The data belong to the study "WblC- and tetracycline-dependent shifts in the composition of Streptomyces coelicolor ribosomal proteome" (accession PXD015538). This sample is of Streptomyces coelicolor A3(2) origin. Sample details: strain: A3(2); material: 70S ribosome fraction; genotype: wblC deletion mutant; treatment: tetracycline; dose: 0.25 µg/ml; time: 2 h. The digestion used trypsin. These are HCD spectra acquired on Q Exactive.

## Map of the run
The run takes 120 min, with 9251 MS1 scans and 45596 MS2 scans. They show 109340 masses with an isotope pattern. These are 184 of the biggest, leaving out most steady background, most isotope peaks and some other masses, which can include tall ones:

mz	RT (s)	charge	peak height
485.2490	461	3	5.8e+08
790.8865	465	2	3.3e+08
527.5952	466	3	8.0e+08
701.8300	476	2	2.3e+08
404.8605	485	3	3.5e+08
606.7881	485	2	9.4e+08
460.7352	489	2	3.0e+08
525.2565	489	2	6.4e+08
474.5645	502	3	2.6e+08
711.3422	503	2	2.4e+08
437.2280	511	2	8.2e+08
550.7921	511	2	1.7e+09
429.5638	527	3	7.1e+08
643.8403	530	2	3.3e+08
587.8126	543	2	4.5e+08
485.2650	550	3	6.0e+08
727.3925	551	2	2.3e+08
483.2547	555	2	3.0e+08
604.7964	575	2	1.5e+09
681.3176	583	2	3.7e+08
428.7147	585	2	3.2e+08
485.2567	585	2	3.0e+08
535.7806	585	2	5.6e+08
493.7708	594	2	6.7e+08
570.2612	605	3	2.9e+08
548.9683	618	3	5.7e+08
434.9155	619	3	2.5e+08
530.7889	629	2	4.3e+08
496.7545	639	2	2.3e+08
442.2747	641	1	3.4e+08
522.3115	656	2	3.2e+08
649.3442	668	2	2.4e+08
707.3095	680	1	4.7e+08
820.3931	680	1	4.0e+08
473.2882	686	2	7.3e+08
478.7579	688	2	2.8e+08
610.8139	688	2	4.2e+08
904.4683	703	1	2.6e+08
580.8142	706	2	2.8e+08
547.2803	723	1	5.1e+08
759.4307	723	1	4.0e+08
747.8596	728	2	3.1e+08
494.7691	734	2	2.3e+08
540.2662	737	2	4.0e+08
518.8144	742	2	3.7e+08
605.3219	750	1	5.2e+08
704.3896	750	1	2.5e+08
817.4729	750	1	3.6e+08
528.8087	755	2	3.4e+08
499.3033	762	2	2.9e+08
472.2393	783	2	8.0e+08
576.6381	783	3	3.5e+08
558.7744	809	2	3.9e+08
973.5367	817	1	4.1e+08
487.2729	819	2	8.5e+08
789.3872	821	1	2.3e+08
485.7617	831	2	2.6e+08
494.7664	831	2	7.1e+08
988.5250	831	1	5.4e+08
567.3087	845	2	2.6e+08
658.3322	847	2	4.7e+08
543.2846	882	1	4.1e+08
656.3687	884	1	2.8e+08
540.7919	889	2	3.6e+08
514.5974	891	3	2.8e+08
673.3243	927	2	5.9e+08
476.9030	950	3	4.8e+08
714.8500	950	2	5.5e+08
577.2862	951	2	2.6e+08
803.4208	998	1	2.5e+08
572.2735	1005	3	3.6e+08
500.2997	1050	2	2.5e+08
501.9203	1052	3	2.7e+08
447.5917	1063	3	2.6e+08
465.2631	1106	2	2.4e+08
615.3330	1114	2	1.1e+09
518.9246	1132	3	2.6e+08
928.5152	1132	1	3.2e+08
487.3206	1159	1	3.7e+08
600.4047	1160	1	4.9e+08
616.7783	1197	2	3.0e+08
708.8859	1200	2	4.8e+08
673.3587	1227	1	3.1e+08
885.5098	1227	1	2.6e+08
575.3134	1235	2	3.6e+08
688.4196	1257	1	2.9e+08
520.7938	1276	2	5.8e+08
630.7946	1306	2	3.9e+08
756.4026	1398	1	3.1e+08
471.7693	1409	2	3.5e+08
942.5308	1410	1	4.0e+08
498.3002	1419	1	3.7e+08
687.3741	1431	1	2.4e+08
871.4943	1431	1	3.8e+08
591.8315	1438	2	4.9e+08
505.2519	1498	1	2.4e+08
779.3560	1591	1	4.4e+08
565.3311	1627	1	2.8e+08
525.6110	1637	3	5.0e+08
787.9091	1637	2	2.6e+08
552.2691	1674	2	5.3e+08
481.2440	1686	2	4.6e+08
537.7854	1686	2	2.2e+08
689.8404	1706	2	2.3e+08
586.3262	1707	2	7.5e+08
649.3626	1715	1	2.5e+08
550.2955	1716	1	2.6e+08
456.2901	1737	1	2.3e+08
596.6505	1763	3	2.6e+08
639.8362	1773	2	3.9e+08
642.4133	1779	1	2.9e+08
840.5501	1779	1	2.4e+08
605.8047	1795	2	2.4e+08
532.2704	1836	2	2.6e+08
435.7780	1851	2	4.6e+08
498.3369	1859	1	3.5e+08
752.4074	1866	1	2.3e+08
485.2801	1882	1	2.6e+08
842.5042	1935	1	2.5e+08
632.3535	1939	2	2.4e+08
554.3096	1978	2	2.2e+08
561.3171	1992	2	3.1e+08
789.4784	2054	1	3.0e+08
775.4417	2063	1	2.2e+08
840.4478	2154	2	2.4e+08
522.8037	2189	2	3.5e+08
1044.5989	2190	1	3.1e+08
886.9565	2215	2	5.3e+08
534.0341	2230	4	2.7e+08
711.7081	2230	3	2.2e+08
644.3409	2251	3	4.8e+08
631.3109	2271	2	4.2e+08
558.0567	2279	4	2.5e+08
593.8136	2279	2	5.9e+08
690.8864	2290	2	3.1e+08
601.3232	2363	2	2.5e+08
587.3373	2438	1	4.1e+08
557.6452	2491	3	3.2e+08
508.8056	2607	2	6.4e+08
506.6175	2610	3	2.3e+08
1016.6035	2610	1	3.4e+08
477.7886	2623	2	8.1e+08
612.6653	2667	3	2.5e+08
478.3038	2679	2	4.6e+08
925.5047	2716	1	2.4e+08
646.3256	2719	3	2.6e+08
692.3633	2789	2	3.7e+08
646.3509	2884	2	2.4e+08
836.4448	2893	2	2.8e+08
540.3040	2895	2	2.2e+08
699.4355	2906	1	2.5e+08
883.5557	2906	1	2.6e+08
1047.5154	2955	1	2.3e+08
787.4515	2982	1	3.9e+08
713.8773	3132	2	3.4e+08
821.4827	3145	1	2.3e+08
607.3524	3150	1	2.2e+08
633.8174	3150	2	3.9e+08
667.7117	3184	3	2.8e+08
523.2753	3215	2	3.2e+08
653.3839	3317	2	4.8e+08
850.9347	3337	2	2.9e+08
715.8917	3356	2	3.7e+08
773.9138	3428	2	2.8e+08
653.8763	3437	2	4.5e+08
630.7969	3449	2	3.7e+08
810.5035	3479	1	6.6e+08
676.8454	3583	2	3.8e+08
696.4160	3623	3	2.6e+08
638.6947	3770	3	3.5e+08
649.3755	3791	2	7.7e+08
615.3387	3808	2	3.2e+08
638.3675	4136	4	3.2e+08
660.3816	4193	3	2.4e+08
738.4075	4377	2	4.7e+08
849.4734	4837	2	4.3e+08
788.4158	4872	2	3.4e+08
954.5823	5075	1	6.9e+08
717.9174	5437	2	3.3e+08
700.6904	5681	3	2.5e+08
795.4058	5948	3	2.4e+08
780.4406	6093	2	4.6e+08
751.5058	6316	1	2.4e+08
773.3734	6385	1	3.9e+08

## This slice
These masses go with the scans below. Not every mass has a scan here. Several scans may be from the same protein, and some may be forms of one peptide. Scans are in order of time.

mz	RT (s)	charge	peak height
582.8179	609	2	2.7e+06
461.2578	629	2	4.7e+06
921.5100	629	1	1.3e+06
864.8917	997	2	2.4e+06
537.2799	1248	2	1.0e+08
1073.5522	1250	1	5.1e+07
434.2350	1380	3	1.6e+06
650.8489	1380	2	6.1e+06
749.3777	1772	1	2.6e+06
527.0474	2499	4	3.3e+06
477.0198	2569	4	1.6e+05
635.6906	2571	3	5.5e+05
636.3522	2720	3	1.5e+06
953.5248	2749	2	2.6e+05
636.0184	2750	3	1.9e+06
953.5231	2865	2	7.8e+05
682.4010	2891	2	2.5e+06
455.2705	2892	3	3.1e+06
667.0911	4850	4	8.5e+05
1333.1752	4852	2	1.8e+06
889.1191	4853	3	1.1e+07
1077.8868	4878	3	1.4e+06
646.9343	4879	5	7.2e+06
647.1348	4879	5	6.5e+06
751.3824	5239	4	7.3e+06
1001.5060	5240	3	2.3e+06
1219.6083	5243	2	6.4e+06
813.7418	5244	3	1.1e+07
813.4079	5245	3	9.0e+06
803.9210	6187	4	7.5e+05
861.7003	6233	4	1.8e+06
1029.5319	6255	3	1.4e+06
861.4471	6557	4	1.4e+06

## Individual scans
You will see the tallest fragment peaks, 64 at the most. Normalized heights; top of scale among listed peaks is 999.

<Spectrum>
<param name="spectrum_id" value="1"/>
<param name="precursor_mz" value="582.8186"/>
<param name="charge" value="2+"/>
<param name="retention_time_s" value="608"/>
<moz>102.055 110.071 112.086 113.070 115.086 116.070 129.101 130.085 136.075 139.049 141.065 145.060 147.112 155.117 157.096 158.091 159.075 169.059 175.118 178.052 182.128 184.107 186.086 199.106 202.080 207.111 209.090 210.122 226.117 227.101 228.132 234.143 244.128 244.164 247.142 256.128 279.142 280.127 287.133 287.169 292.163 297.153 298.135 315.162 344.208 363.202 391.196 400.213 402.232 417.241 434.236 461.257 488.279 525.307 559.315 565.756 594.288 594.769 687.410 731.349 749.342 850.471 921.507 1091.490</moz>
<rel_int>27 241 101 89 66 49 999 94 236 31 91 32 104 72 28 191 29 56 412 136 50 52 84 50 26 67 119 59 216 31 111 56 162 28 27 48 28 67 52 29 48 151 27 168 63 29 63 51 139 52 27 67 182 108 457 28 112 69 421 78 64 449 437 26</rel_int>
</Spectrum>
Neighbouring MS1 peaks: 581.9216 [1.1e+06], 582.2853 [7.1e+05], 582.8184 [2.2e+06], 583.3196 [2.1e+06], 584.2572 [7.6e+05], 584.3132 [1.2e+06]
Proposed peptide: DKAYKAAIER [very high, 99%]
Assignments: 175.118 y1, 417.241 y3, 488.279 y4, 559.315 y5, 687.410 y6, 344.208 y6^2, 850.471 y7, 921.507 y8, 461.257 y8^2, 525.307 y9^2, 244.128 b2, 315.162 b3, 158.091 y1-NH3, 287.133 y2-NH3, 400.213 y3-NH3, 226.117 b2-H2O, 227.101 b2-NH3, 297.153 b3-H2O, 298.135 b3-NH3, 287.169 a3, 292.163 internal YK, 363.202 internal KAY, 434.236 internal AYKA, 102.055 imm. E, 112.086 imm. R-NH3, 136.075 imm. Y

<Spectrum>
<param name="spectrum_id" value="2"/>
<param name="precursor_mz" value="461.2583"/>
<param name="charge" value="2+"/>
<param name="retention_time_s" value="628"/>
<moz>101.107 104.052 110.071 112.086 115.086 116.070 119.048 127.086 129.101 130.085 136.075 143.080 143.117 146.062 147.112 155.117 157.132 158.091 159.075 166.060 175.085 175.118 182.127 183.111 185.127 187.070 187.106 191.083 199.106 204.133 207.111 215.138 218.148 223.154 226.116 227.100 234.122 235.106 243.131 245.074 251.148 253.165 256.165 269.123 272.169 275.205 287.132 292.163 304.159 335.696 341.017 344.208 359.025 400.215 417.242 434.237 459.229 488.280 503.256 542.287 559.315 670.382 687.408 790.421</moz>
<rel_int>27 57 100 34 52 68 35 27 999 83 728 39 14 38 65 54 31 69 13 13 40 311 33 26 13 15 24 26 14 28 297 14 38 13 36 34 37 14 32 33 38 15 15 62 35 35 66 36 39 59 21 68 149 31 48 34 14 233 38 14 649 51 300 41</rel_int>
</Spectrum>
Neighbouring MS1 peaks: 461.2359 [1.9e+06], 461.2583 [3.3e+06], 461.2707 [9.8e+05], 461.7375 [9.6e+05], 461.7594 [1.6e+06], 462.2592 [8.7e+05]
Against scan 1, the neutral mass is about 243.12 Da lighter. Recurring here: that scan's y1, y3, y4, y5, y6 and y6^2.
Proposed peptide: AYKAAIER [very high, 99%]
Assignments: 175.118 y1, 304.159 y2, 417.242 y3, 488.280 y4, 559.315 y5, 687.408 y6, 344.208 y6^2, 235.106 b2, 434.237 b4, 158.091 y1-NH3, 287.132 y2-NH3, 400.215 y3-NH3, 542.287 y5-NH3, 670.382 y6-NH3, 335.696 y6-NH3^2, 207.111 a2, 115.086 internal AA-CO, 143.080 internal AA, 157.132 internal AI-CO, 185.127 internal AI, 215.138 internal IE-CO, 243.131 internal IE, 256.165 internal AAI, 292.163 internal YK, 101.107 imm. K, 112.086 imm. R-NH3, 136.075 imm. Y

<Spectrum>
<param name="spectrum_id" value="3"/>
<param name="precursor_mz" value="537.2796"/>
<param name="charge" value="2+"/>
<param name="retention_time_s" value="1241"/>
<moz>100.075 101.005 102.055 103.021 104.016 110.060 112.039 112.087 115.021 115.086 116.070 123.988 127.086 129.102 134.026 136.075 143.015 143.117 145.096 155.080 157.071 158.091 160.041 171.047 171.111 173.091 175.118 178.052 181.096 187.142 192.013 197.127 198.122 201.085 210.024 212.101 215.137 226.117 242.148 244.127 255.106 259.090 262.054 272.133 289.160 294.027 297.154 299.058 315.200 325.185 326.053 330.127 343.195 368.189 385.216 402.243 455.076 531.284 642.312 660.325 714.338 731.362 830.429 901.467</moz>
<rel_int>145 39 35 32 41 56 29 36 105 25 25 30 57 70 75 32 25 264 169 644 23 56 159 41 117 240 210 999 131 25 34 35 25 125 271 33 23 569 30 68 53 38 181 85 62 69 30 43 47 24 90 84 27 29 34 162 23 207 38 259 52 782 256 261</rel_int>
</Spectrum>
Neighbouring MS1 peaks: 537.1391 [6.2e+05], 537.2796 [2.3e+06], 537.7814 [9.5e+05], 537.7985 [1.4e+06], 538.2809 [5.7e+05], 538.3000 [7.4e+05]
Proposed peptide: ATAVAEELNR [very high, 99%]
Assignments: 175.118 y1, 289.160 y2, 402.243 y3, 531.284 y4, 660.325 y5, 731.362 y6, 830.429 y7, 901.467 y8, 173.091 b2, 244.127 b3, 343.195 b4, 158.091 y1-NH3, 272.133 y2-NH3, 385.216 y3-NH3, 642.312 y5-H2O, 714.338 y6-NH3, 155.080 b2-H2O, 226.117 b3-H2O, 325.185 b4-H2O, 145.096 a2, 315.200 a4, 143.117 internal AV-CO, 171.111 internal AV, 201.085 internal AE, 242.148 internal AVA, 259.090 internal EE, 330.127 internal AEE, 102.055 imm. E, 112.087 imm. R-NH3

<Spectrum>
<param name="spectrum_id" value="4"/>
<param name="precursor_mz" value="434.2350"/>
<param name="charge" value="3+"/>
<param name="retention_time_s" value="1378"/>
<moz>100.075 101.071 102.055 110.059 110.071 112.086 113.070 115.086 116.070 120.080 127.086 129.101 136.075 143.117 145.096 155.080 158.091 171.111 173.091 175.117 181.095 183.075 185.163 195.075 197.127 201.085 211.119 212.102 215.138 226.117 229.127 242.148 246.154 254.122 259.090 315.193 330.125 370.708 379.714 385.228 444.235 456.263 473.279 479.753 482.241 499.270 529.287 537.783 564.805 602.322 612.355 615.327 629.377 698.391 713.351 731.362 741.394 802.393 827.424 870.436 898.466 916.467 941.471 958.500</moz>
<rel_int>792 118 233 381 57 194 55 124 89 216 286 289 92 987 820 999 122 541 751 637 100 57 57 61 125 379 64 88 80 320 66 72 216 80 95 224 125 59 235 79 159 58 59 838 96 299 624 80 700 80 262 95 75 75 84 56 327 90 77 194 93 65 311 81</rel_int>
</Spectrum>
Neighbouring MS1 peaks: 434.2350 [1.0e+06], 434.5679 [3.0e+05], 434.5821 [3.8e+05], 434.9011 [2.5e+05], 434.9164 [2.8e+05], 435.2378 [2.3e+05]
Against scan 3, this peptide measures about 227.14 Da heavier. Recurring here: scan 3's b2 and y1. Shifted by that mass: scan 3's y3 to 629.377 (y5 here), y6 to 958.500 (y8 here).
Proposed peptide: ATAVAEELNRAR [very high, 99%]
Assignments: 175.117 y1, 246.154 y2, 629.377 y5, 315.193 y5^2, 379.714 y6^2, 444.235 y7^2, 958.500 y8, 479.753 y8^2, 529.287 y9^2, 564.805 y10^2, 615.327 y11^2, 173.091 b2, 158.091 y1-NH3, 229.127 y2-NH3, 385.228 y3-NH3, 499.270 y4-NH3, 612.355 y5-NH3, 741.394 y6-NH3, 370.708 y6-H2O^2, 870.436 y7-NH3, 941.471 y8-NH3, 155.080 b2-H2O, 226.117 b3-H2O, 145.096 a2, 143.117 internal AV-CO, 171.111 internal AV, 183.075 internal AE-H2O, 201.085 internal AE, 242.148 internal AVA, 259.090 internal EE, 330.125 internal AEE, 102.055 imm. E, 112.086 imm. R-NH3

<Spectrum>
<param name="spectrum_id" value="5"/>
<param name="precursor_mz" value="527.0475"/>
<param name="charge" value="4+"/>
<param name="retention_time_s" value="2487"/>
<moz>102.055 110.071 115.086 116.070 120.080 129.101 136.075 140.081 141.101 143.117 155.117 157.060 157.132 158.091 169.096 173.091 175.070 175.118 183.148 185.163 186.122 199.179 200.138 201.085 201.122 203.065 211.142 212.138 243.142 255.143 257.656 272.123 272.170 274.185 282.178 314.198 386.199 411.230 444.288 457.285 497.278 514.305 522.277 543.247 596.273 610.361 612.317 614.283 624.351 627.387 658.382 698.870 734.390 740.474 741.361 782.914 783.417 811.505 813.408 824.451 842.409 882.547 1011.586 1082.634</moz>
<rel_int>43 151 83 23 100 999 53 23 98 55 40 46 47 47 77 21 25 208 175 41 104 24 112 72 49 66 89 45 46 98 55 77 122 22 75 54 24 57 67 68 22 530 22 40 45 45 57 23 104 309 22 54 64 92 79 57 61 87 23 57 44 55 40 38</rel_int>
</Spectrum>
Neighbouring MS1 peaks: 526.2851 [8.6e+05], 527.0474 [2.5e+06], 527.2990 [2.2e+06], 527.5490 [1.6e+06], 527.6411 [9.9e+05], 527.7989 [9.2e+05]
Proposed peptide: AKAN(+0.98)GNGKAPLAEAALLGGKPR [moderate, 75%] or AKANGN(+0.98)GKAPLAEAALLGGKPR [very low, 15%]
The site of the modification is ambiguous.
Assignments, assuming the first: 175.118 y1, 272.170 y2, 457.285 y4, 514.305 y5, 257.656 y5^2, 627.387 y6, 314.198 y6^2, 740.474 y7, 811.505 y8, 882.547 y9, 1011.586 y10, 1082.634 y11, 200.138 b2, 386.199 b4, 614.283 b7, 813.408 b9, 612.317 b13^2, 158.091 y1-NH3, 255.143 y2-NH3, 497.278 y5-NH3, 610.361 y6-NH3, 596.273 b7-H2O, 243.142 internal GGK, 272.123 internal AEA, 282.178 internal APL, 102.055 imm. E

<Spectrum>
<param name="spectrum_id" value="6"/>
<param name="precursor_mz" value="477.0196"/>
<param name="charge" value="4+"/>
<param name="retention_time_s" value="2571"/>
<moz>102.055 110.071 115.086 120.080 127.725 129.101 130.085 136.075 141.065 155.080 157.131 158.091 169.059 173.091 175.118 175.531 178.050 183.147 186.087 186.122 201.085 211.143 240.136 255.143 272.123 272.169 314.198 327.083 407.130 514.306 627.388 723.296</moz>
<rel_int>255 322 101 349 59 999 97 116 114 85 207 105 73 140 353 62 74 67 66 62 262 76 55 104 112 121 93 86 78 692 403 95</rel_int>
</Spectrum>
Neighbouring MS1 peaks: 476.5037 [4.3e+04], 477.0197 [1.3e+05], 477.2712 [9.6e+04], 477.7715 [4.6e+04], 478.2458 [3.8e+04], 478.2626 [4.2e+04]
Proposed peptide: ANGNGKAPLAEAALLGGKPR [high, 90%]
Assignments: 175.118 y1, 272.169 y2, 514.306 y5, 627.388 y6, 314.198 y6^2, 186.087 b2, 255.143 y2-NH3, 169.059 b2-NH3, 158.091 a2, 272.123 internal AEA, 102.055 imm. E

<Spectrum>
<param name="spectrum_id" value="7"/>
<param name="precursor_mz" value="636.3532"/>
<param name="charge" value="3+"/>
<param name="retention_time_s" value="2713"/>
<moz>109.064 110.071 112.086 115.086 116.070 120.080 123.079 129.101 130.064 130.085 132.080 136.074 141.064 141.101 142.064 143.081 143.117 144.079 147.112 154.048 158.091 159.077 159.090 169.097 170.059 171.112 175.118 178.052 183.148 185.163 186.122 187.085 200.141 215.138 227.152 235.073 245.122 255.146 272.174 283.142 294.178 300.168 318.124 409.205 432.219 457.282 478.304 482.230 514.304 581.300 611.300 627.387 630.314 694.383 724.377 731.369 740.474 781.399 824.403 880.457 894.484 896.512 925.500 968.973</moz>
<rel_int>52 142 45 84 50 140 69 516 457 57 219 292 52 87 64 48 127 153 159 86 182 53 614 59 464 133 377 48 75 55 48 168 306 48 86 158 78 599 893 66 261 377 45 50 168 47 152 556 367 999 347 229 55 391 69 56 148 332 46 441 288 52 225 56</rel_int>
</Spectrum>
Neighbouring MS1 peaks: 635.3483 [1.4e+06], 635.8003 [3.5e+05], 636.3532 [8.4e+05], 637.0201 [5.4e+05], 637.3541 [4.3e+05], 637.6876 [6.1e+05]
Proposed peptide: AN(+0.98)GNGKAPLAEAALLGGKPR with an M+1 precursor [low, 45%] or ANGN(+0.98)GKAPLAEAALLGGKPR with an M+1 precursor [very low, 15%]
Assignments, assuming the first: 175.118 y1, 272.174 y2, 457.282 y4, 514.304 y5, 627.387 y6, 740.474 y7, 158.091 y1-NH3, 255.146 y2-NH3, 159.077 a2, 112.086 imm. R-NH3

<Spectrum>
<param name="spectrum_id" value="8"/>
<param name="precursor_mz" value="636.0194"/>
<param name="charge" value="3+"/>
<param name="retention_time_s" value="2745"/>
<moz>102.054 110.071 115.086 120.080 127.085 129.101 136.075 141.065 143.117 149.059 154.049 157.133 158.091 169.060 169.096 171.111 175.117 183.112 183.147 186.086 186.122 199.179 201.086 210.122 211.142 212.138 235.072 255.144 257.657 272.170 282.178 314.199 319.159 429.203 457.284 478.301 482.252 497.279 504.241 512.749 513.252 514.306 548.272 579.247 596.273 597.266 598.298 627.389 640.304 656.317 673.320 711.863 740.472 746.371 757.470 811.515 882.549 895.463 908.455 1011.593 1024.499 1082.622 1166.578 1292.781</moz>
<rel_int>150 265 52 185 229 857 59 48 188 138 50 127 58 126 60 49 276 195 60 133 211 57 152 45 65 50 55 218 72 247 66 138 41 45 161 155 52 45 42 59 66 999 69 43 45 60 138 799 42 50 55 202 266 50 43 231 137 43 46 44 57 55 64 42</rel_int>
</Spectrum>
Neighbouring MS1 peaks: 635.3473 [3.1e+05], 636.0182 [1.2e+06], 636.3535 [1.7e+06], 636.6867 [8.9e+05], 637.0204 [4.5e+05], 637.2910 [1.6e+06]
Compared with scan 6, the neutral mass is about 0.99 Da heavier. The peaks in common include that scan's b2, y1, y2, y5, y6 and y6^2.
Proposed peptide: ANGN(+0.98)GKAPLAEAALLGGKPR [high, 90%]
Assignments: 175.117 y1, 272.170 y2, 457.284 y4, 514.306 y5, 257.657 y5^2, 627.389 y6, 314.199 y6^2, 740.472 y7, 811.515 y8, 882.549 y9, 1011.593 y10, 1082.622 y11, 1292.781 y13, 186.086 b2, 895.463 b10, 1024.499 b11, 512.749 b11^2, 548.272 b12^2, 1166.578 b13, 255.144 y2-NH3, 497.279 y5-NH3, 169.060 b2-NH3, 596.273 b7-H2O, 597.266 b7-NH3, 504.241 b11-NH3^2, 158.091 a2, 143.117 internal LG-CO, 169.096 internal AP, 171.111 internal LG, 183.147 internal PL-CO, 186.122 internal GK, 201.086 internal AE, 211.142 internal PL, 282.178 internal APL, 102.054 imm. E, 513.252 b11^2+i

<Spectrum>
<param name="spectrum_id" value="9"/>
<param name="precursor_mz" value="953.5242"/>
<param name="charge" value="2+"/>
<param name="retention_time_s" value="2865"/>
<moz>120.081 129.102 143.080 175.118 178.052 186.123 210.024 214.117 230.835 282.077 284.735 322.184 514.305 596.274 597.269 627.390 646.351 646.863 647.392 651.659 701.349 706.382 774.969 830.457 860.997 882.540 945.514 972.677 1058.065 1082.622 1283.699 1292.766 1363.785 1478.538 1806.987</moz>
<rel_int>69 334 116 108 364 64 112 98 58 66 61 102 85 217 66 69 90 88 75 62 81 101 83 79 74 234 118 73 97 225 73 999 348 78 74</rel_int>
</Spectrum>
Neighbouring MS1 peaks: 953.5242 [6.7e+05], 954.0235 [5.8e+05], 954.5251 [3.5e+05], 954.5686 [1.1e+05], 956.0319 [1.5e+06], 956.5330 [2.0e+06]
The same neutral mass as scan 8, at another charge, but 2 min later. Shared peaks include scan 8's y1, y5, y6, y9, y11 and y13.
Proposed peptide: ANGN(+0.98)GKAPLAEAALLGGKPR [moderate, 70%] or AN(+0.98)GNGKAPLAEAALLGGKPR [very low, 20%]
Assignments, assuming the first: 175.118 y1, 514.305 y5, 627.390 y6, 882.540 y9, 1082.622 y11, 1292.766 y13, 1363.785 y14, 774.969 y16^2, 860.997 y18^2, 596.274 b7-H2O, 597.269 b7-NH3, 143.080 internal AA, 186.123 internal GK

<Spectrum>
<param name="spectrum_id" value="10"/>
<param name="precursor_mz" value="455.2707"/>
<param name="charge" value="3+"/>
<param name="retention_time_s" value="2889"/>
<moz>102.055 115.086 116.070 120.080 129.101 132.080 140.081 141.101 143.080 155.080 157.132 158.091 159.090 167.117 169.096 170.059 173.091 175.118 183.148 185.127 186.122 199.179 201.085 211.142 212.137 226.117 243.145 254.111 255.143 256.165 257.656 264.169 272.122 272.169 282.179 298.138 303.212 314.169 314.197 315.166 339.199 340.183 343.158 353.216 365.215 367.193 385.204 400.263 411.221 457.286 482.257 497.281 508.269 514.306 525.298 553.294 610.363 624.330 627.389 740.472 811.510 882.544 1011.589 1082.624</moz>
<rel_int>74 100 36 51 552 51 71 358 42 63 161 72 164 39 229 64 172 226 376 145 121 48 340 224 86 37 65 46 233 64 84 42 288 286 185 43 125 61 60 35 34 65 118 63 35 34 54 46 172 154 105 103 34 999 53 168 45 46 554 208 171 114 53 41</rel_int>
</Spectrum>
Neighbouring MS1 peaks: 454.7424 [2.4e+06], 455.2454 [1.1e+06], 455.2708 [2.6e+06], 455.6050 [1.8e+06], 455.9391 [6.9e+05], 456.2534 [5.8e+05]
Against scan 6, this peptide measures about 541.26 Da lighter. Recurring here: scan 6's y1, y2, y5, y6 and y6^2.
Proposed peptide: APLAEAALLGGKPR [very high, 99%]
Assignments: 175.118 y1, 272.169 y2, 400.263 y3, 457.286 y4, 514.306 y5, 257.656 y5^2, 627.389 y6, 314.197 y6^2, 740.472 y7, 811.510 y8, 882.544 y9, 1011.589 y10, 1082.624 y11, 169.096 b2, 282.179 b3, 353.216 b4, 482.257 b5, 553.294 b6, 624.330 b7, 158.091 y1-NH3, 255.143 y2-NH3, 497.281 y5-NH3, 610.363 y6-NH3, 264.169 b3-H2O, 141.101 a2, 525.298 a6, 115.086 internal AA-CO, 143.080 internal AA, 157.132 internal LA-CO, 173.091 internal AE-CO, 183.148 internal PL-CO, 185.127 internal LA, 186.122 internal GK, 201.085 internal AE, 211.142 internal PL, 243.145 internal GGK, 254.111 internal AEA-H2O, 256.165 internal AAL, 272.122 internal AEA, 314.169 internal LAE, 343.158 internal AEAA, 385.204 internal LAEA, 411.221 internal PLAE, 102.055 imm. E

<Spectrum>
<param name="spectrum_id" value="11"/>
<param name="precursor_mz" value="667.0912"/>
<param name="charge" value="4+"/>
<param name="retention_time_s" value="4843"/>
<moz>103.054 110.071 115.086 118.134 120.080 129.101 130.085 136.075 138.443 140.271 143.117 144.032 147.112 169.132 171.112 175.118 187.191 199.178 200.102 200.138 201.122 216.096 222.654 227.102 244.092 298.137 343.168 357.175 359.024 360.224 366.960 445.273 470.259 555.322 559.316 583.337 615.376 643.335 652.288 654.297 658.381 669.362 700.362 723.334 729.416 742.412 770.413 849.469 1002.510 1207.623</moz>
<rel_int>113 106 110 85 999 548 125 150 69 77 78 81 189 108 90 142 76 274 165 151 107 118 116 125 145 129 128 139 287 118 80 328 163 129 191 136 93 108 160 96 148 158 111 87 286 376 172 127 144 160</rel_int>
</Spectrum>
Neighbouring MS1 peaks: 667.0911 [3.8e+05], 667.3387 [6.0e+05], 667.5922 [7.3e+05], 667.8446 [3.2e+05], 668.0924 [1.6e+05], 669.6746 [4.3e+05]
Proposed peptide: ARDLVNTPPNDLDPEAFAAVAQAAAK [high, 90%]
Assignments: 147.112 y1, 360.224 y4, 559.316 y6, 658.381 y7, 729.416 y8, 343.168 b3, 555.322 b5, 669.362 b6, 770.413 b7, 129.101 y1-H2O, 130.085 y1-NH3, 200.138 y2-H2O, 201.122 y2-NH3, 849.469 b8-H2O, 742.412 a7, 298.137 internal PEA, 652.288 internal PPNDLD, 120.080 imm. F

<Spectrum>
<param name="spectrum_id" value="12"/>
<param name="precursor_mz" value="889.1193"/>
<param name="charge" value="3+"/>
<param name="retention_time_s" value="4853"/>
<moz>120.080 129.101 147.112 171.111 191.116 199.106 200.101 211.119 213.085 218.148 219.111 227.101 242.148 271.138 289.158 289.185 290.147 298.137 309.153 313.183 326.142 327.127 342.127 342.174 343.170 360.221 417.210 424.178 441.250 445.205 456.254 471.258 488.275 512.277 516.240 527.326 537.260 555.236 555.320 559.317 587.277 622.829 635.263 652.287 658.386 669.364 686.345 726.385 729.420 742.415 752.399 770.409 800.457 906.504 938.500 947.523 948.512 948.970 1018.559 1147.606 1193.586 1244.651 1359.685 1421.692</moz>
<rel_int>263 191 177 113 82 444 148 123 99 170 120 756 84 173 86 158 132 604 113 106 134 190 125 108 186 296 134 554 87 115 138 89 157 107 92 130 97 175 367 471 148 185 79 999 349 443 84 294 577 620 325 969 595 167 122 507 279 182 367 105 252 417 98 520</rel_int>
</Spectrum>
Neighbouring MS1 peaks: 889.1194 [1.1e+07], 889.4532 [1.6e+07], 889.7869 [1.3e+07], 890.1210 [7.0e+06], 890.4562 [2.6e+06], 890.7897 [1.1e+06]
Same neutral mass as scan 11, at another charge and at about the same time. Recurring here: scan 11's b5, b6, b7, y1, y4, y6, y7 and y8.
Proposed peptide: ARDLVNTPPNDLDPEAFAAVAQAAAK [very high, 99%]
Assignments: 147.112 y1, 218.148 y2, 289.185 y3, 360.221 y4, 488.275 y5, 559.317 y6, 658.386 y7, 729.420 y8, 800.457 y9, 947.523 y10, 1018.559 y11, 1147.606 y12, 1244.651 y13, 622.829 y13^2, 1359.685 y14, 343.170 b3, 456.254 b4, 555.320 b5, 669.364 b6, 770.409 b7, 1193.586 b11, 1421.692 b13, 129.101 y1-H2O, 211.119 b2-NH3, 326.142 b3-NH3, 752.399 b7-H2O, 527.326 a5, 742.415 a7, 171.111 internal AV, 191.116 internal AF-CO, 199.106 internal TP, 200.101 internal AQ, 213.085 internal DP, 219.111 internal AF, 227.101 internal PE, 242.148 internal AAV, 271.138 internal AQA, 290.147 internal AFA, 298.137 internal PEA, 309.153 internal PPN, 313.183 internal AAVA, 327.127 internal PND, 342.127 internal DPE, 342.174 internal AQAA, 424.178 internal PPND, 445.205 internal PEAF, 516.240 internal PEAFA, 537.260 internal PPNDL, 555.236 internal PNDLD, 587.277 internal PEAFAA, 652.287 internal PPNDLD, 120.080 imm. F

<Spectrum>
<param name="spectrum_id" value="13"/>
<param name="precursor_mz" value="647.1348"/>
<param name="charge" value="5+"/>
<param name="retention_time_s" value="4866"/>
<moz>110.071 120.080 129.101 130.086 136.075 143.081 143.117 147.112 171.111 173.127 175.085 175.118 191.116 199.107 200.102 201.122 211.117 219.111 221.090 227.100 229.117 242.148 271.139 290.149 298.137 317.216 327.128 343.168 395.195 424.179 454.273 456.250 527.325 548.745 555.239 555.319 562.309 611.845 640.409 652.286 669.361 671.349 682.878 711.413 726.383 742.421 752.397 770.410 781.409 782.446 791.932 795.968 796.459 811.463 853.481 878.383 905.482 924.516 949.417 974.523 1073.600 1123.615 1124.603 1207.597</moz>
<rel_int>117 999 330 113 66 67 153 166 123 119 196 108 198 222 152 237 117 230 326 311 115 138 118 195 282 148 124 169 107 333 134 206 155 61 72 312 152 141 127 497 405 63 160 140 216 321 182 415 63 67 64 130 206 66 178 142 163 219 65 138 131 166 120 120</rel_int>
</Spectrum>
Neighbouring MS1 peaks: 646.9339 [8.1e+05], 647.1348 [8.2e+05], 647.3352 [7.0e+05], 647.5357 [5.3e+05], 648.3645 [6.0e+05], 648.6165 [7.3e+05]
Proposed peptide: ARDLVNTPPNDLDPEAFAAVAQAAAKEHGIK with an M+2 precursor [high, 95%] or ARDLVNTPPN(+0.98)DLDPEAFAAVAQAAAKEHGIK with an M+1 precursor [very low, 5%]
A deamidated peptide is hard to tell from a heavier isotope of the unmodified one.
Assignments, assuming the first: 147.112 y1, 317.216 y3, 454.273 y4, 711.413 y6, 782.446 y7, 853.481 y8, 924.516 y9, 1123.615 y11, 562.309 y11^2, 611.845 y12^2, 682.878 y14^2, 791.932 y16^2, 343.168 b3, 456.250 b4, 555.319 b5, 669.361 b6, 770.410 b7, 129.101 y1-H2O, 130.086 y1-NH3, 211.117 b2-NH3, 752.397 b7-H2O, 527.325 a5, 143.081 internal AA, 143.117 internal AV-CO, 171.111 internal AV, 191.116 internal AF-CO, 199.107 internal TP, 200.102 internal AQ, 201.122 internal DL-CO, 219.111 internal AF, 227.100 internal PE, 229.117 internal DL, 242.148 internal AAV, 271.139 internal AQA, 290.149 internal AFA, 298.137 internal PEA, 327.128 internal PND, 424.179 internal PPND, 555.239 internal PNDLD, 652.286 internal PPNDLD, 110.071 imm. H, 120.080 imm. F

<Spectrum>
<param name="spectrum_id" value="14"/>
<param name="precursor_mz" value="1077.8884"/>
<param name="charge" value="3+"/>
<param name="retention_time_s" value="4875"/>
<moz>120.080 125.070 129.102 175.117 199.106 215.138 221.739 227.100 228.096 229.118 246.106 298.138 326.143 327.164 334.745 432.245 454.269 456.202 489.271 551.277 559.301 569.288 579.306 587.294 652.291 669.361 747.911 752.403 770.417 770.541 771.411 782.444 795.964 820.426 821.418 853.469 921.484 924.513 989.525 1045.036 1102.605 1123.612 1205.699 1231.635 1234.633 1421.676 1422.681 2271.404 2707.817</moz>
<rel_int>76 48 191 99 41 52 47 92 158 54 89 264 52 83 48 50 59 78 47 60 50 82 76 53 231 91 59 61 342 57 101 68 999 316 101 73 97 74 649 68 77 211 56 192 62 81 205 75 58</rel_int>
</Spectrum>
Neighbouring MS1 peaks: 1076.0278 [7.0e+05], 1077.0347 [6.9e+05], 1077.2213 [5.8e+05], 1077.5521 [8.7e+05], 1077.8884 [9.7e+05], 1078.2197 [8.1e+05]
Proposed peptide: ARDLVNTPPNDLDPEAFAAVAQAAAKEHGIK with an M+2 precursor [low, 55%]
Assignments: 454.269 y4, 782.444 y7, 853.469 y8, 924.513 y9, 1123.612 y11, 669.361 b6, 770.417 b7, 1421.676 b13, 129.102 y1-H2O, 747.911 y15-NH3^2, 326.143 b3-NH3, 752.403 b7-H2O, 120.080 imm. F, 1422.681 b13+i

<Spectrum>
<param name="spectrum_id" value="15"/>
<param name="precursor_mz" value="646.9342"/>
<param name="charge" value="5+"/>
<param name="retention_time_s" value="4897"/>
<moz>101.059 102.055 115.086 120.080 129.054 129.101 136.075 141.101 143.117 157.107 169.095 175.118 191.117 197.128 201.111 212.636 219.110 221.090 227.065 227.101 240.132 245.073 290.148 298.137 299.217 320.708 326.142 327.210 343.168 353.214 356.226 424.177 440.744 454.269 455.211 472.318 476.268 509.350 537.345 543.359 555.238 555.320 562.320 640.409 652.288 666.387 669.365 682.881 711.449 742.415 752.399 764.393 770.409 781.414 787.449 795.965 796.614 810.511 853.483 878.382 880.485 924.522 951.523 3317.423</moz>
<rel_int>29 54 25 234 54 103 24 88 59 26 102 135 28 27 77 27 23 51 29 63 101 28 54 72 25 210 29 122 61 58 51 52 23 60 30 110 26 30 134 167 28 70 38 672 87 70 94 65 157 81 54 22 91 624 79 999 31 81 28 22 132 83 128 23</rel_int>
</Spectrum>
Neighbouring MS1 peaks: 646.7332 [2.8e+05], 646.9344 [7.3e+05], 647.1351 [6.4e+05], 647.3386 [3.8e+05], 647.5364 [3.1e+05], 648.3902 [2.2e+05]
Proposed peptide: ARDLVNTPPNDLDPEAFAAVAQAAAKEHGIK with an M+1 precursor [high, 85%]
Assignments: 454.269 y4, 853.483 y8, 924.522 y9, 562.320 y11^2, 682.881 y14^2, 343.168 b3, 555.320 b5, 669.365 b6, 770.409 b7, 129.101 y1-H2O, 326.142 b3-NH3, 752.399 b7-H2O, 742.415 a7, 102.055 imm. E, 120.080 imm. F

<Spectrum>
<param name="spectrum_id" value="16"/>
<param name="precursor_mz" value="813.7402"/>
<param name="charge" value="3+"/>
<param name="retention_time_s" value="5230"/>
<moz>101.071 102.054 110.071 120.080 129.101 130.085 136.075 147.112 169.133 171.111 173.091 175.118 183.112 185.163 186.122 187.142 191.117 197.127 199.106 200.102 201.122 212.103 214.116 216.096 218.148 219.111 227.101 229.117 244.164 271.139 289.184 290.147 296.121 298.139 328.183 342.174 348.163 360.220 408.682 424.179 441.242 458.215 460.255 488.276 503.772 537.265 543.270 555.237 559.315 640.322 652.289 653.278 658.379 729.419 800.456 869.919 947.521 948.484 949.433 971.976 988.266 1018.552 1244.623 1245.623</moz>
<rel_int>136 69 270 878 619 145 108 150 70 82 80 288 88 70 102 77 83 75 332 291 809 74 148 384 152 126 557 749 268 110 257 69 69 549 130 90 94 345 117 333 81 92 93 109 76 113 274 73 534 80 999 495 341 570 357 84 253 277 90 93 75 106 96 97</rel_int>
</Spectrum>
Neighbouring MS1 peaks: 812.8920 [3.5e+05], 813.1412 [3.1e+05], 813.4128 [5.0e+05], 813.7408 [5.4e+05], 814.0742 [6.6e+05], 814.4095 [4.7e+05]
Proposed peptide: DLVNTPPNDLDPEAFAAVAQAAAK with an M+1 precursor [very high, 98%]
Assignments: 147.112 y1, 218.148 y2, 289.184 y3, 360.220 y4, 488.276 y5, 559.315 y6, 658.379 y7, 729.419 y8, 800.456 y9, 947.521 y10, 1018.552 y11, 229.117 b2, 328.183 b3, 543.270 b5, 640.322 b6, 129.101 y1-H2O, 130.085 y1-NH3, 201.122 a2, 171.111 internal AV, 186.122 internal VN-CO, 191.117 internal AF-CO, 199.106 internal TP, 200.102 internal AQ, 212.103 internal PN, 214.116 internal VN, 216.096 internal NT, 219.111 internal AF, 227.101 internal PE, 271.139 internal AQA, 290.147 internal AFA, 298.139 internal PEA, 342.174 internal AQAA, 424.179 internal PPND, 537.265 internal PPNDL, 555.237 internal PNDLD, 652.289 internal PPNDLD, 101.071 imm. Q, 102.054 imm. E, 120.080 imm. F

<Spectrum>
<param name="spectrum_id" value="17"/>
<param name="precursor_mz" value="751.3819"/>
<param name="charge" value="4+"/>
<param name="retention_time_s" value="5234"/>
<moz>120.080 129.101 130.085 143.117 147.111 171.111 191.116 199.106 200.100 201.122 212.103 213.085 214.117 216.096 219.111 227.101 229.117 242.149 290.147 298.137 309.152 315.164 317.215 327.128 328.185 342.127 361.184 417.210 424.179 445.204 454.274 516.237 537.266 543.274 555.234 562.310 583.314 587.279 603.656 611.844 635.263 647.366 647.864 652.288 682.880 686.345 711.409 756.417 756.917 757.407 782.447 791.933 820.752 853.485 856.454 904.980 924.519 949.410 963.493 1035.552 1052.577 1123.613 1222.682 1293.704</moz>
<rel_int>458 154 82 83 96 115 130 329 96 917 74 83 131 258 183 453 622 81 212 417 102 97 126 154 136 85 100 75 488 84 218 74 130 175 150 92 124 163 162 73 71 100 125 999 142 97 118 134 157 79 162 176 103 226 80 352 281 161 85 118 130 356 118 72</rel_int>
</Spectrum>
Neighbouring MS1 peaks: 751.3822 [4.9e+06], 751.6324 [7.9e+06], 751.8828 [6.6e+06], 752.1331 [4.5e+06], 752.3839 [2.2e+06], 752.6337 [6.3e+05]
Proposed peptide: DLVNTPPNDLDPEAFAAVAQAAAKEHGIK [very high, 99%]
Assignments: 147.111 y1, 317.215 y3, 454.274 y4, 583.314 y5, 711.409 y6, 782.447 y7, 853.485 y8, 924.519 y9, 1052.577 y10, 1123.613 y11, 562.310 y11^2, 1222.682 y12, 611.844 y12^2, 647.366 y13^2, 682.880 y14^2, 756.417 y15^2, 791.933 y16^2, 856.454 y17^2, 904.980 y18^2, 603.656 y18^3, 820.752 y24^3, 229.117 b2, 328.185 b3, 543.274 b5, 129.101 y1-H2O, 130.085 y1-NH3, 1035.552 y10-NH3, 949.410 b9-NH3, 201.122 a2, 143.117 internal AV-CO, 171.111 internal AV, 191.116 internal AF-CO, 199.106 internal TP, 200.100 internal AQ, 212.103 internal PN, 213.085 internal DP, 214.117 internal VN, 216.096 internal NT, 219.111 internal AF, 227.101 internal PE, 242.149 internal AAV, 290.147 internal AFA, 298.137 internal PEA, 309.152 internal PPN, 315.164 internal VNT, 327.128 internal PND, 342.127 internal DPE, 361.184 internal AFAA, 424.179 internal PPND, 445.204 internal PEAF, 537.266 internal PPNDL, 555.234 internal PNDLD, 587.279 internal PEAFAA, 652.288 internal PPNDLD, 120.080 imm. F, 647.864 y13^2+i, 756.917 y15^2+i

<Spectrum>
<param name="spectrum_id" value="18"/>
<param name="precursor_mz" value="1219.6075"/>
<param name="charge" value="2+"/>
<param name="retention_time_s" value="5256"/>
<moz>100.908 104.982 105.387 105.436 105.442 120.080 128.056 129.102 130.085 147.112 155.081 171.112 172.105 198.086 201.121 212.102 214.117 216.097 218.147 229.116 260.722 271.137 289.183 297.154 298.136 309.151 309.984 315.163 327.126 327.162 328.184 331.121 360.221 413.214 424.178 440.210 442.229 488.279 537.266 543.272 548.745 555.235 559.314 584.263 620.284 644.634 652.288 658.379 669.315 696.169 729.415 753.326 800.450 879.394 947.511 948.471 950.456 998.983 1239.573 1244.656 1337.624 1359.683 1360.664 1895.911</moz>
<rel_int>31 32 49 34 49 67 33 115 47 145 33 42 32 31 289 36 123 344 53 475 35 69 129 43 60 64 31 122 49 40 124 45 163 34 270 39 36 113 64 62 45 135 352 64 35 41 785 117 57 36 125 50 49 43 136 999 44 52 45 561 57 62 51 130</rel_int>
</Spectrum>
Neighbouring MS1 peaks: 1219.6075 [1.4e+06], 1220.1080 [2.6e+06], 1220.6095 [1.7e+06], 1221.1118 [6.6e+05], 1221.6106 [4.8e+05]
Relative to scan 11, the neutral mass is about 227.14 Da lighter. The peaks in common include that scan's y1, y4, y6, y7 and y8. Moved by the same mass: scan 11's b5 to 328.184 (b3 here), b6 to 442.229 (b4 here), b7 to 543.272 (b5 here).
Proposed peptide: DLVNTPPNDLDPEAFAAVAQAAAK [very high, 99%]
Assignments: 147.112 y1, 218.147 y2, 289.183 y3, 360.221 y4, 488.279 y5, 559.314 y6, 658.379 y7, 729.415 y8, 800.450 y9, 947.511 y10, 1244.656 y13, 1359.683 y14, 1895.911 y19, 948.471 y19^2, 998.983 y20^2, 229.116 b2, 328.184 b3, 442.229 b4, 543.272 b5, 129.102 y1-H2O, 130.085 y1-NH3, 201.121 a2, 171.112 internal AV, 198.086 internal NT-H2O, 212.102 internal PN, 214.117 internal VN, 216.097 internal NT, 271.137 internal AQA, 297.154 internal VNT-H2O, 298.136 internal PEA, 309.151 internal PPN, 315.163 internal VNT, 327.126 internal PND, 424.178 internal PPND, 440.210 internal PNDL, 537.266 internal PPNDL, 555.235 internal PNDLD, 652.288 internal PPNDLD, 120.080 imm. F

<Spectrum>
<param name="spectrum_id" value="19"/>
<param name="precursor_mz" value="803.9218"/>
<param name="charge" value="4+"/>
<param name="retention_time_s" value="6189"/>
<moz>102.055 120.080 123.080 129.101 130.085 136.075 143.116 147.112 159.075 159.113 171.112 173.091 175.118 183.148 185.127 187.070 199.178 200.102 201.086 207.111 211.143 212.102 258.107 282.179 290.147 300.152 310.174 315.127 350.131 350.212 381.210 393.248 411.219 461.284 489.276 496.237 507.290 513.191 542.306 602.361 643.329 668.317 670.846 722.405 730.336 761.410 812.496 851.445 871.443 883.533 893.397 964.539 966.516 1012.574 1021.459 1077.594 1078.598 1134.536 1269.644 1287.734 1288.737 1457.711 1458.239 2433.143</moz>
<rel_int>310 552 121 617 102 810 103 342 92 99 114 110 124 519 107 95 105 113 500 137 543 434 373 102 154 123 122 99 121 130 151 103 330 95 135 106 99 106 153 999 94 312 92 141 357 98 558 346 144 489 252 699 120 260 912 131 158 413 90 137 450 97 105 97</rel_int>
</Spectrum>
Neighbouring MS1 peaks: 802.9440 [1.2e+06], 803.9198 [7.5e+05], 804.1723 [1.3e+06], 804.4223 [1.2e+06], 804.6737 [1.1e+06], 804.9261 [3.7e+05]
Proposed peptide: KAAFALPLAEAADAGVVAEGLLLGAYSFDAYK [high, 90%]
Assignments: 147.112 y1, 310.174 y2, 381.210 y3, 496.237 y4, 730.336 y6, 893.397 y7, 1021.459 y9, 1134.536 y10, 489.276 b5, 602.361 b6, 350.212 b7^2, 812.496 b8, 883.533 b9, 1012.574 b10, 542.306 b11^2, 129.101 y1-H2O, 130.085 y1-NH3, 461.284 a5, 143.116 internal VA-CO, 159.075 internal AD-CO, 171.112 internal VA, 173.091 internal AE-CO, 183.148 internal LP-CO, 185.127 internal AL, 187.070 internal AD, 201.086 internal AE, 211.143 internal LP, 258.107 internal AAD, 282.179 internal ALP, 290.147 internal AAF, 300.152 internal VAE, 315.127 internal ADAG, 350.131 internal SFD, 411.219 internal PLAE, 513.191 internal YSFD, 102.055 imm. E, 120.080 imm. F, 136.075 imm. Y

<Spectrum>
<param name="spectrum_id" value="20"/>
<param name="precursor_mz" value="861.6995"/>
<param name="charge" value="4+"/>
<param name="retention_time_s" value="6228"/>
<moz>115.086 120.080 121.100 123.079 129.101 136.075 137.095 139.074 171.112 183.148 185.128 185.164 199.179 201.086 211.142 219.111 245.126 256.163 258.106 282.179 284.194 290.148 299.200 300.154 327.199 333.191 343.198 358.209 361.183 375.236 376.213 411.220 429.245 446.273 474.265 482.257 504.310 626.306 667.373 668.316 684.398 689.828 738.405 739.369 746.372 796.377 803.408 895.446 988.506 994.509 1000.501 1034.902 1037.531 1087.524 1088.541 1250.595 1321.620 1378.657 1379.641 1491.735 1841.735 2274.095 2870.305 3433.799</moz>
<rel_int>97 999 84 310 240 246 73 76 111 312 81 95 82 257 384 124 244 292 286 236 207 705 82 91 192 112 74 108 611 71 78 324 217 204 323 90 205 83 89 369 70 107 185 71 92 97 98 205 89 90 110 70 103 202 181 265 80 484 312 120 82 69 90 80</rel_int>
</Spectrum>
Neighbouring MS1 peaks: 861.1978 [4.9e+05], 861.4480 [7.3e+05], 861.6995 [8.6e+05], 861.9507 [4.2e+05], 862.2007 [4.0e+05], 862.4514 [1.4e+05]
Proposed peptide: AAFALPLAEAADAGVVAEGLLLGAYSFDAYKASAK with an M+2 precursor [high, 90%]
Assignments: 376.213 y4, 504.310 y5, 667.373 y6, 738.405 y7, 1000.501 y9, 1087.524 y10, 1250.595 y11, 1321.620 y12, 1378.657 y13, 689.828 y13^2, 1491.735 y14, 746.372 y14^2, 1037.531 y20^2, 290.148 b3, 361.183 b4, 474.265 b5, 684.398 b7, 129.101 y1-H2O, 358.209 y4-H2O, 115.086 a2, 333.191 a4, 446.273 a5, 171.112 internal VA, 183.148 internal LP-CO, 185.128 internal AL, 201.086 internal AE, 211.142 internal LP, 219.111 internal AF, 256.163 internal GVV, 258.106 internal AAD, 282.179 internal ALP, 284.194 internal GLL, 300.154 internal VAE, 327.199 internal AGVV, 411.220 internal PLAE, 429.245 internal FALP, 482.257 internal PLAEA, 120.080 imm. F, 136.075 imm. Y

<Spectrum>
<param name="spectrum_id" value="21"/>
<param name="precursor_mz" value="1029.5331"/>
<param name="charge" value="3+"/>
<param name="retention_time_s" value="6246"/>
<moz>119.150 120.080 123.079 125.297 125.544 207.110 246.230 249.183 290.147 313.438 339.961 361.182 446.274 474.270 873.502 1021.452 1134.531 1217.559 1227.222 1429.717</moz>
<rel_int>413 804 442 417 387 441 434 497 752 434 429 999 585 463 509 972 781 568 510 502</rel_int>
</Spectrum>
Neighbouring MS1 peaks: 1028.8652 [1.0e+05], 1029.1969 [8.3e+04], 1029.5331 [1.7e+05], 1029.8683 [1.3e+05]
Proposed peptide: AAFALPLAEAADAGVVAEGLLLGAYSFDAYK with an M+2 precursor [low, 60%]
Assignments: 1021.452 y9, 1134.531 y10, 290.147 b3, 361.182 b4, 474.270 b5, 446.274 a5, 120.080 imm. F

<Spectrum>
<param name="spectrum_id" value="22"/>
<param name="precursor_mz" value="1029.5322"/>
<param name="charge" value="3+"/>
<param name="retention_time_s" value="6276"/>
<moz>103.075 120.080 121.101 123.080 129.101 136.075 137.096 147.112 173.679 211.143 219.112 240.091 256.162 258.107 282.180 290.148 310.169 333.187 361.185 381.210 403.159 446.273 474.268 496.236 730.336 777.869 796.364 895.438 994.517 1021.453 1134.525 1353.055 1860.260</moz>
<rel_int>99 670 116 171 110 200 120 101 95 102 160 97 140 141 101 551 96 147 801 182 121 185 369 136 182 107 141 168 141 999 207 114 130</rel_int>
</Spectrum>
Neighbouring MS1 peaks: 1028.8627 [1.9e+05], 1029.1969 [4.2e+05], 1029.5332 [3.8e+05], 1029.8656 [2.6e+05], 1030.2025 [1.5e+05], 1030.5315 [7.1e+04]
Proposed peptide: AAFALPLAEAADAGVVAEGLLLGAYSFDAYK with an M+2 precursor [high, 90%]
Assignments: 147.112 y1, 381.210 y3, 496.236 y4, 730.336 y6, 1021.453 y9, 290.148 b3, 361.185 b4, 474.268 b5, 129.101 y1-H2O, 333.187 a4, 446.273 a5, 211.143 internal LP, 219.112 internal AF, 256.162 internal GVV, 258.107 internal AAD, 282.180 internal ALP, 120.080 imm. F, 136.075 imm. Y

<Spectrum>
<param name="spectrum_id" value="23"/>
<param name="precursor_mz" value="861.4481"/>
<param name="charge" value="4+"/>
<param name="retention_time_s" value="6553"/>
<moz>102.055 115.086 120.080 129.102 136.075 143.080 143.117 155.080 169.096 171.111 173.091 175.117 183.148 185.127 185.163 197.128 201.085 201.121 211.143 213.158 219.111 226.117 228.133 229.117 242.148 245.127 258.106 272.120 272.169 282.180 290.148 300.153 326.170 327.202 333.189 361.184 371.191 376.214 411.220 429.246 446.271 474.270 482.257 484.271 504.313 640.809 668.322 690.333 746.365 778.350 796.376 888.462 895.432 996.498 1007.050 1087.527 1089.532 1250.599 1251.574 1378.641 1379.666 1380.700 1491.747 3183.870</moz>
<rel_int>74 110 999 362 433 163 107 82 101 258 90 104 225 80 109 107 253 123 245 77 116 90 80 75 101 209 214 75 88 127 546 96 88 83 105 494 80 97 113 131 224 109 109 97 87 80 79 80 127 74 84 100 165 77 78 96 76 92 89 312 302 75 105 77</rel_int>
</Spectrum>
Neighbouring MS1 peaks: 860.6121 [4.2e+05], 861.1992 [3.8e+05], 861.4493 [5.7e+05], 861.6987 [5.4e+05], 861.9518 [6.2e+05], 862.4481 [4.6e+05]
Proposed peptide: AAFALPLAEAADAGVVAEGLLLGAYSFDAYKASAK with an M+1 precursor [high, 90%]
Assignments: 376.214 y4, 504.313 y5, 1087.527 y10, 1250.599 y11, 1378.641 y13, 1491.747 y14, 746.365 y14^2, 1379.666 y28^2, 143.080 b2, 290.148 b3, 361.184 b4, 474.270 b5, 129.102 y1-H2O, 201.121 y2-NH3, 115.086 a2, 333.189 a4, 446.271 a5, 228.133 internal AGV, 242.148 internal LGA, 258.106 internal AAD, 272.120 internal AEA, 282.180 internal ALP, 300.153 internal VAE, 327.202 internal AGVV, 371.191 internal AEGL, 411.220 internal PLAE, 429.246 internal FALP, 482.257 internal PLAEA, 102.055 imm. E, 120.080 imm. F, 136.075 imm. Y

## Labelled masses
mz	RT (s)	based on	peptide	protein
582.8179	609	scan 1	DKAYKAAIER	pepA
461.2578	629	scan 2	AYKAAIER	pepA
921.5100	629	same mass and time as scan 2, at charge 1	AYKAAIER	pepA
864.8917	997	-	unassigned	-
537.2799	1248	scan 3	ATAVAEELNR	pepA
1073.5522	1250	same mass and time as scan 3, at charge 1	ATAVAEELNR	pepA
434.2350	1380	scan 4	ATAVAEELNRAR	pepA
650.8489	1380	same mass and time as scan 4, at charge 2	ATAVAEELNRAR	pepA
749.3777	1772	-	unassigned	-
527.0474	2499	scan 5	AKAN(+0.98)GNGKAPLAEAALLGGKPR (site uncertain)	pepA
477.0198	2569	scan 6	ANGNGKAPLAEAALLGGKPR	pepA
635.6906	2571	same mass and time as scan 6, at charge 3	ANGNGKAPLAEAALLGGKPR	pepA
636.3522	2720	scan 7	AN(+0.98)GNGKAPLAEAALLGGKPR with an M+1 precursor (only a guess)	pepA, if the peptide is right
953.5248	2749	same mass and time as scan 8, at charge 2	ANGN(+0.98)GKAPLAEAALLGGKPR	pepA
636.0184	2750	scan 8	ANGN(+0.98)GKAPLAEAALLGGKPR	pepA
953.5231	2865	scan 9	ANGN(+0.98)GKAPLAEAALLGGKPR (uncertain)	pepA
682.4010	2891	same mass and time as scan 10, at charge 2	APLAEAALLGGKPR	pepA
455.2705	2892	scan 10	APLAEAALLGGKPR	pepA
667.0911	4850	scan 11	ARDLVNTPPNDLDPEAFAAVAQAAAK	pepA
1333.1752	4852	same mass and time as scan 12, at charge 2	ARDLVNTPPNDLDPEAFAAVAQAAAK	pepA
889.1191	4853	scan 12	ARDLVNTPPNDLDPEAFAAVAQAAAK	pepA
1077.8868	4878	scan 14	ARDLVNTPPNDLDPEAFAAVAQAAAKEHGIK with an M+2 precursor (uncertain)	pepA, if the peptide is right
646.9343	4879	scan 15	ARDLVNTPPNDLDPEAFAAVAQAAAKEHGIK with an M+1 precursor	pepA
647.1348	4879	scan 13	ARDLVNTPPNDLDPEAFAAVAQAAAKEHGIK with an M+2 precursor	pepA
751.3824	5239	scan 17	DLVNTPPNDLDPEAFAAVAQAAAKEHGIK	pepA
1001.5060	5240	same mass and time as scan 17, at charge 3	DLVNTPPNDLDPEAFAAVAQAAAKEHGIK	pepA
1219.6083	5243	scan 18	DLVNTPPNDLDPEAFAAVAQAAAK	pepA
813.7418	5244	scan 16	DLVNTPPNDLDPEAFAAVAQAAAK with an M+1 precursor	pepA
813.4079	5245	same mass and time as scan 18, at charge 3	DLVNTPPNDLDPEAFAAVAQAAAK	pepA
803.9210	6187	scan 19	KAAFALPLAEAADAGVVAEGLLLGAYSFDAYK	pepA
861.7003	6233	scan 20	AAFALPLAEAADAGVVAEGLLLGAYSFDAYKASAK with an M+2 precursor	pepA
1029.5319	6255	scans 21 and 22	AAFALPLAEAADAGVVAEGLLLGAYSFDAYK with an M+2 precursor	pepA
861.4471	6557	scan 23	AAFALPLAEAADAGVVAEGLLLGAYSFDAYKASAK with an M+1 precursor	pepA

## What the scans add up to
- Scans 1, 2, 3, 4, 5, 6, 8, 9, 10, 11, 12, 13, 15, 16, 17, 18, 19, 20, 22 and 23: 14 peptides of Probable cytosol aminopeptidase (pepA, Q9S2Q7). These scans cover residues 113-148 and 158-230 of its 517 residues. Scans 7, 14 and 21 may belong here too.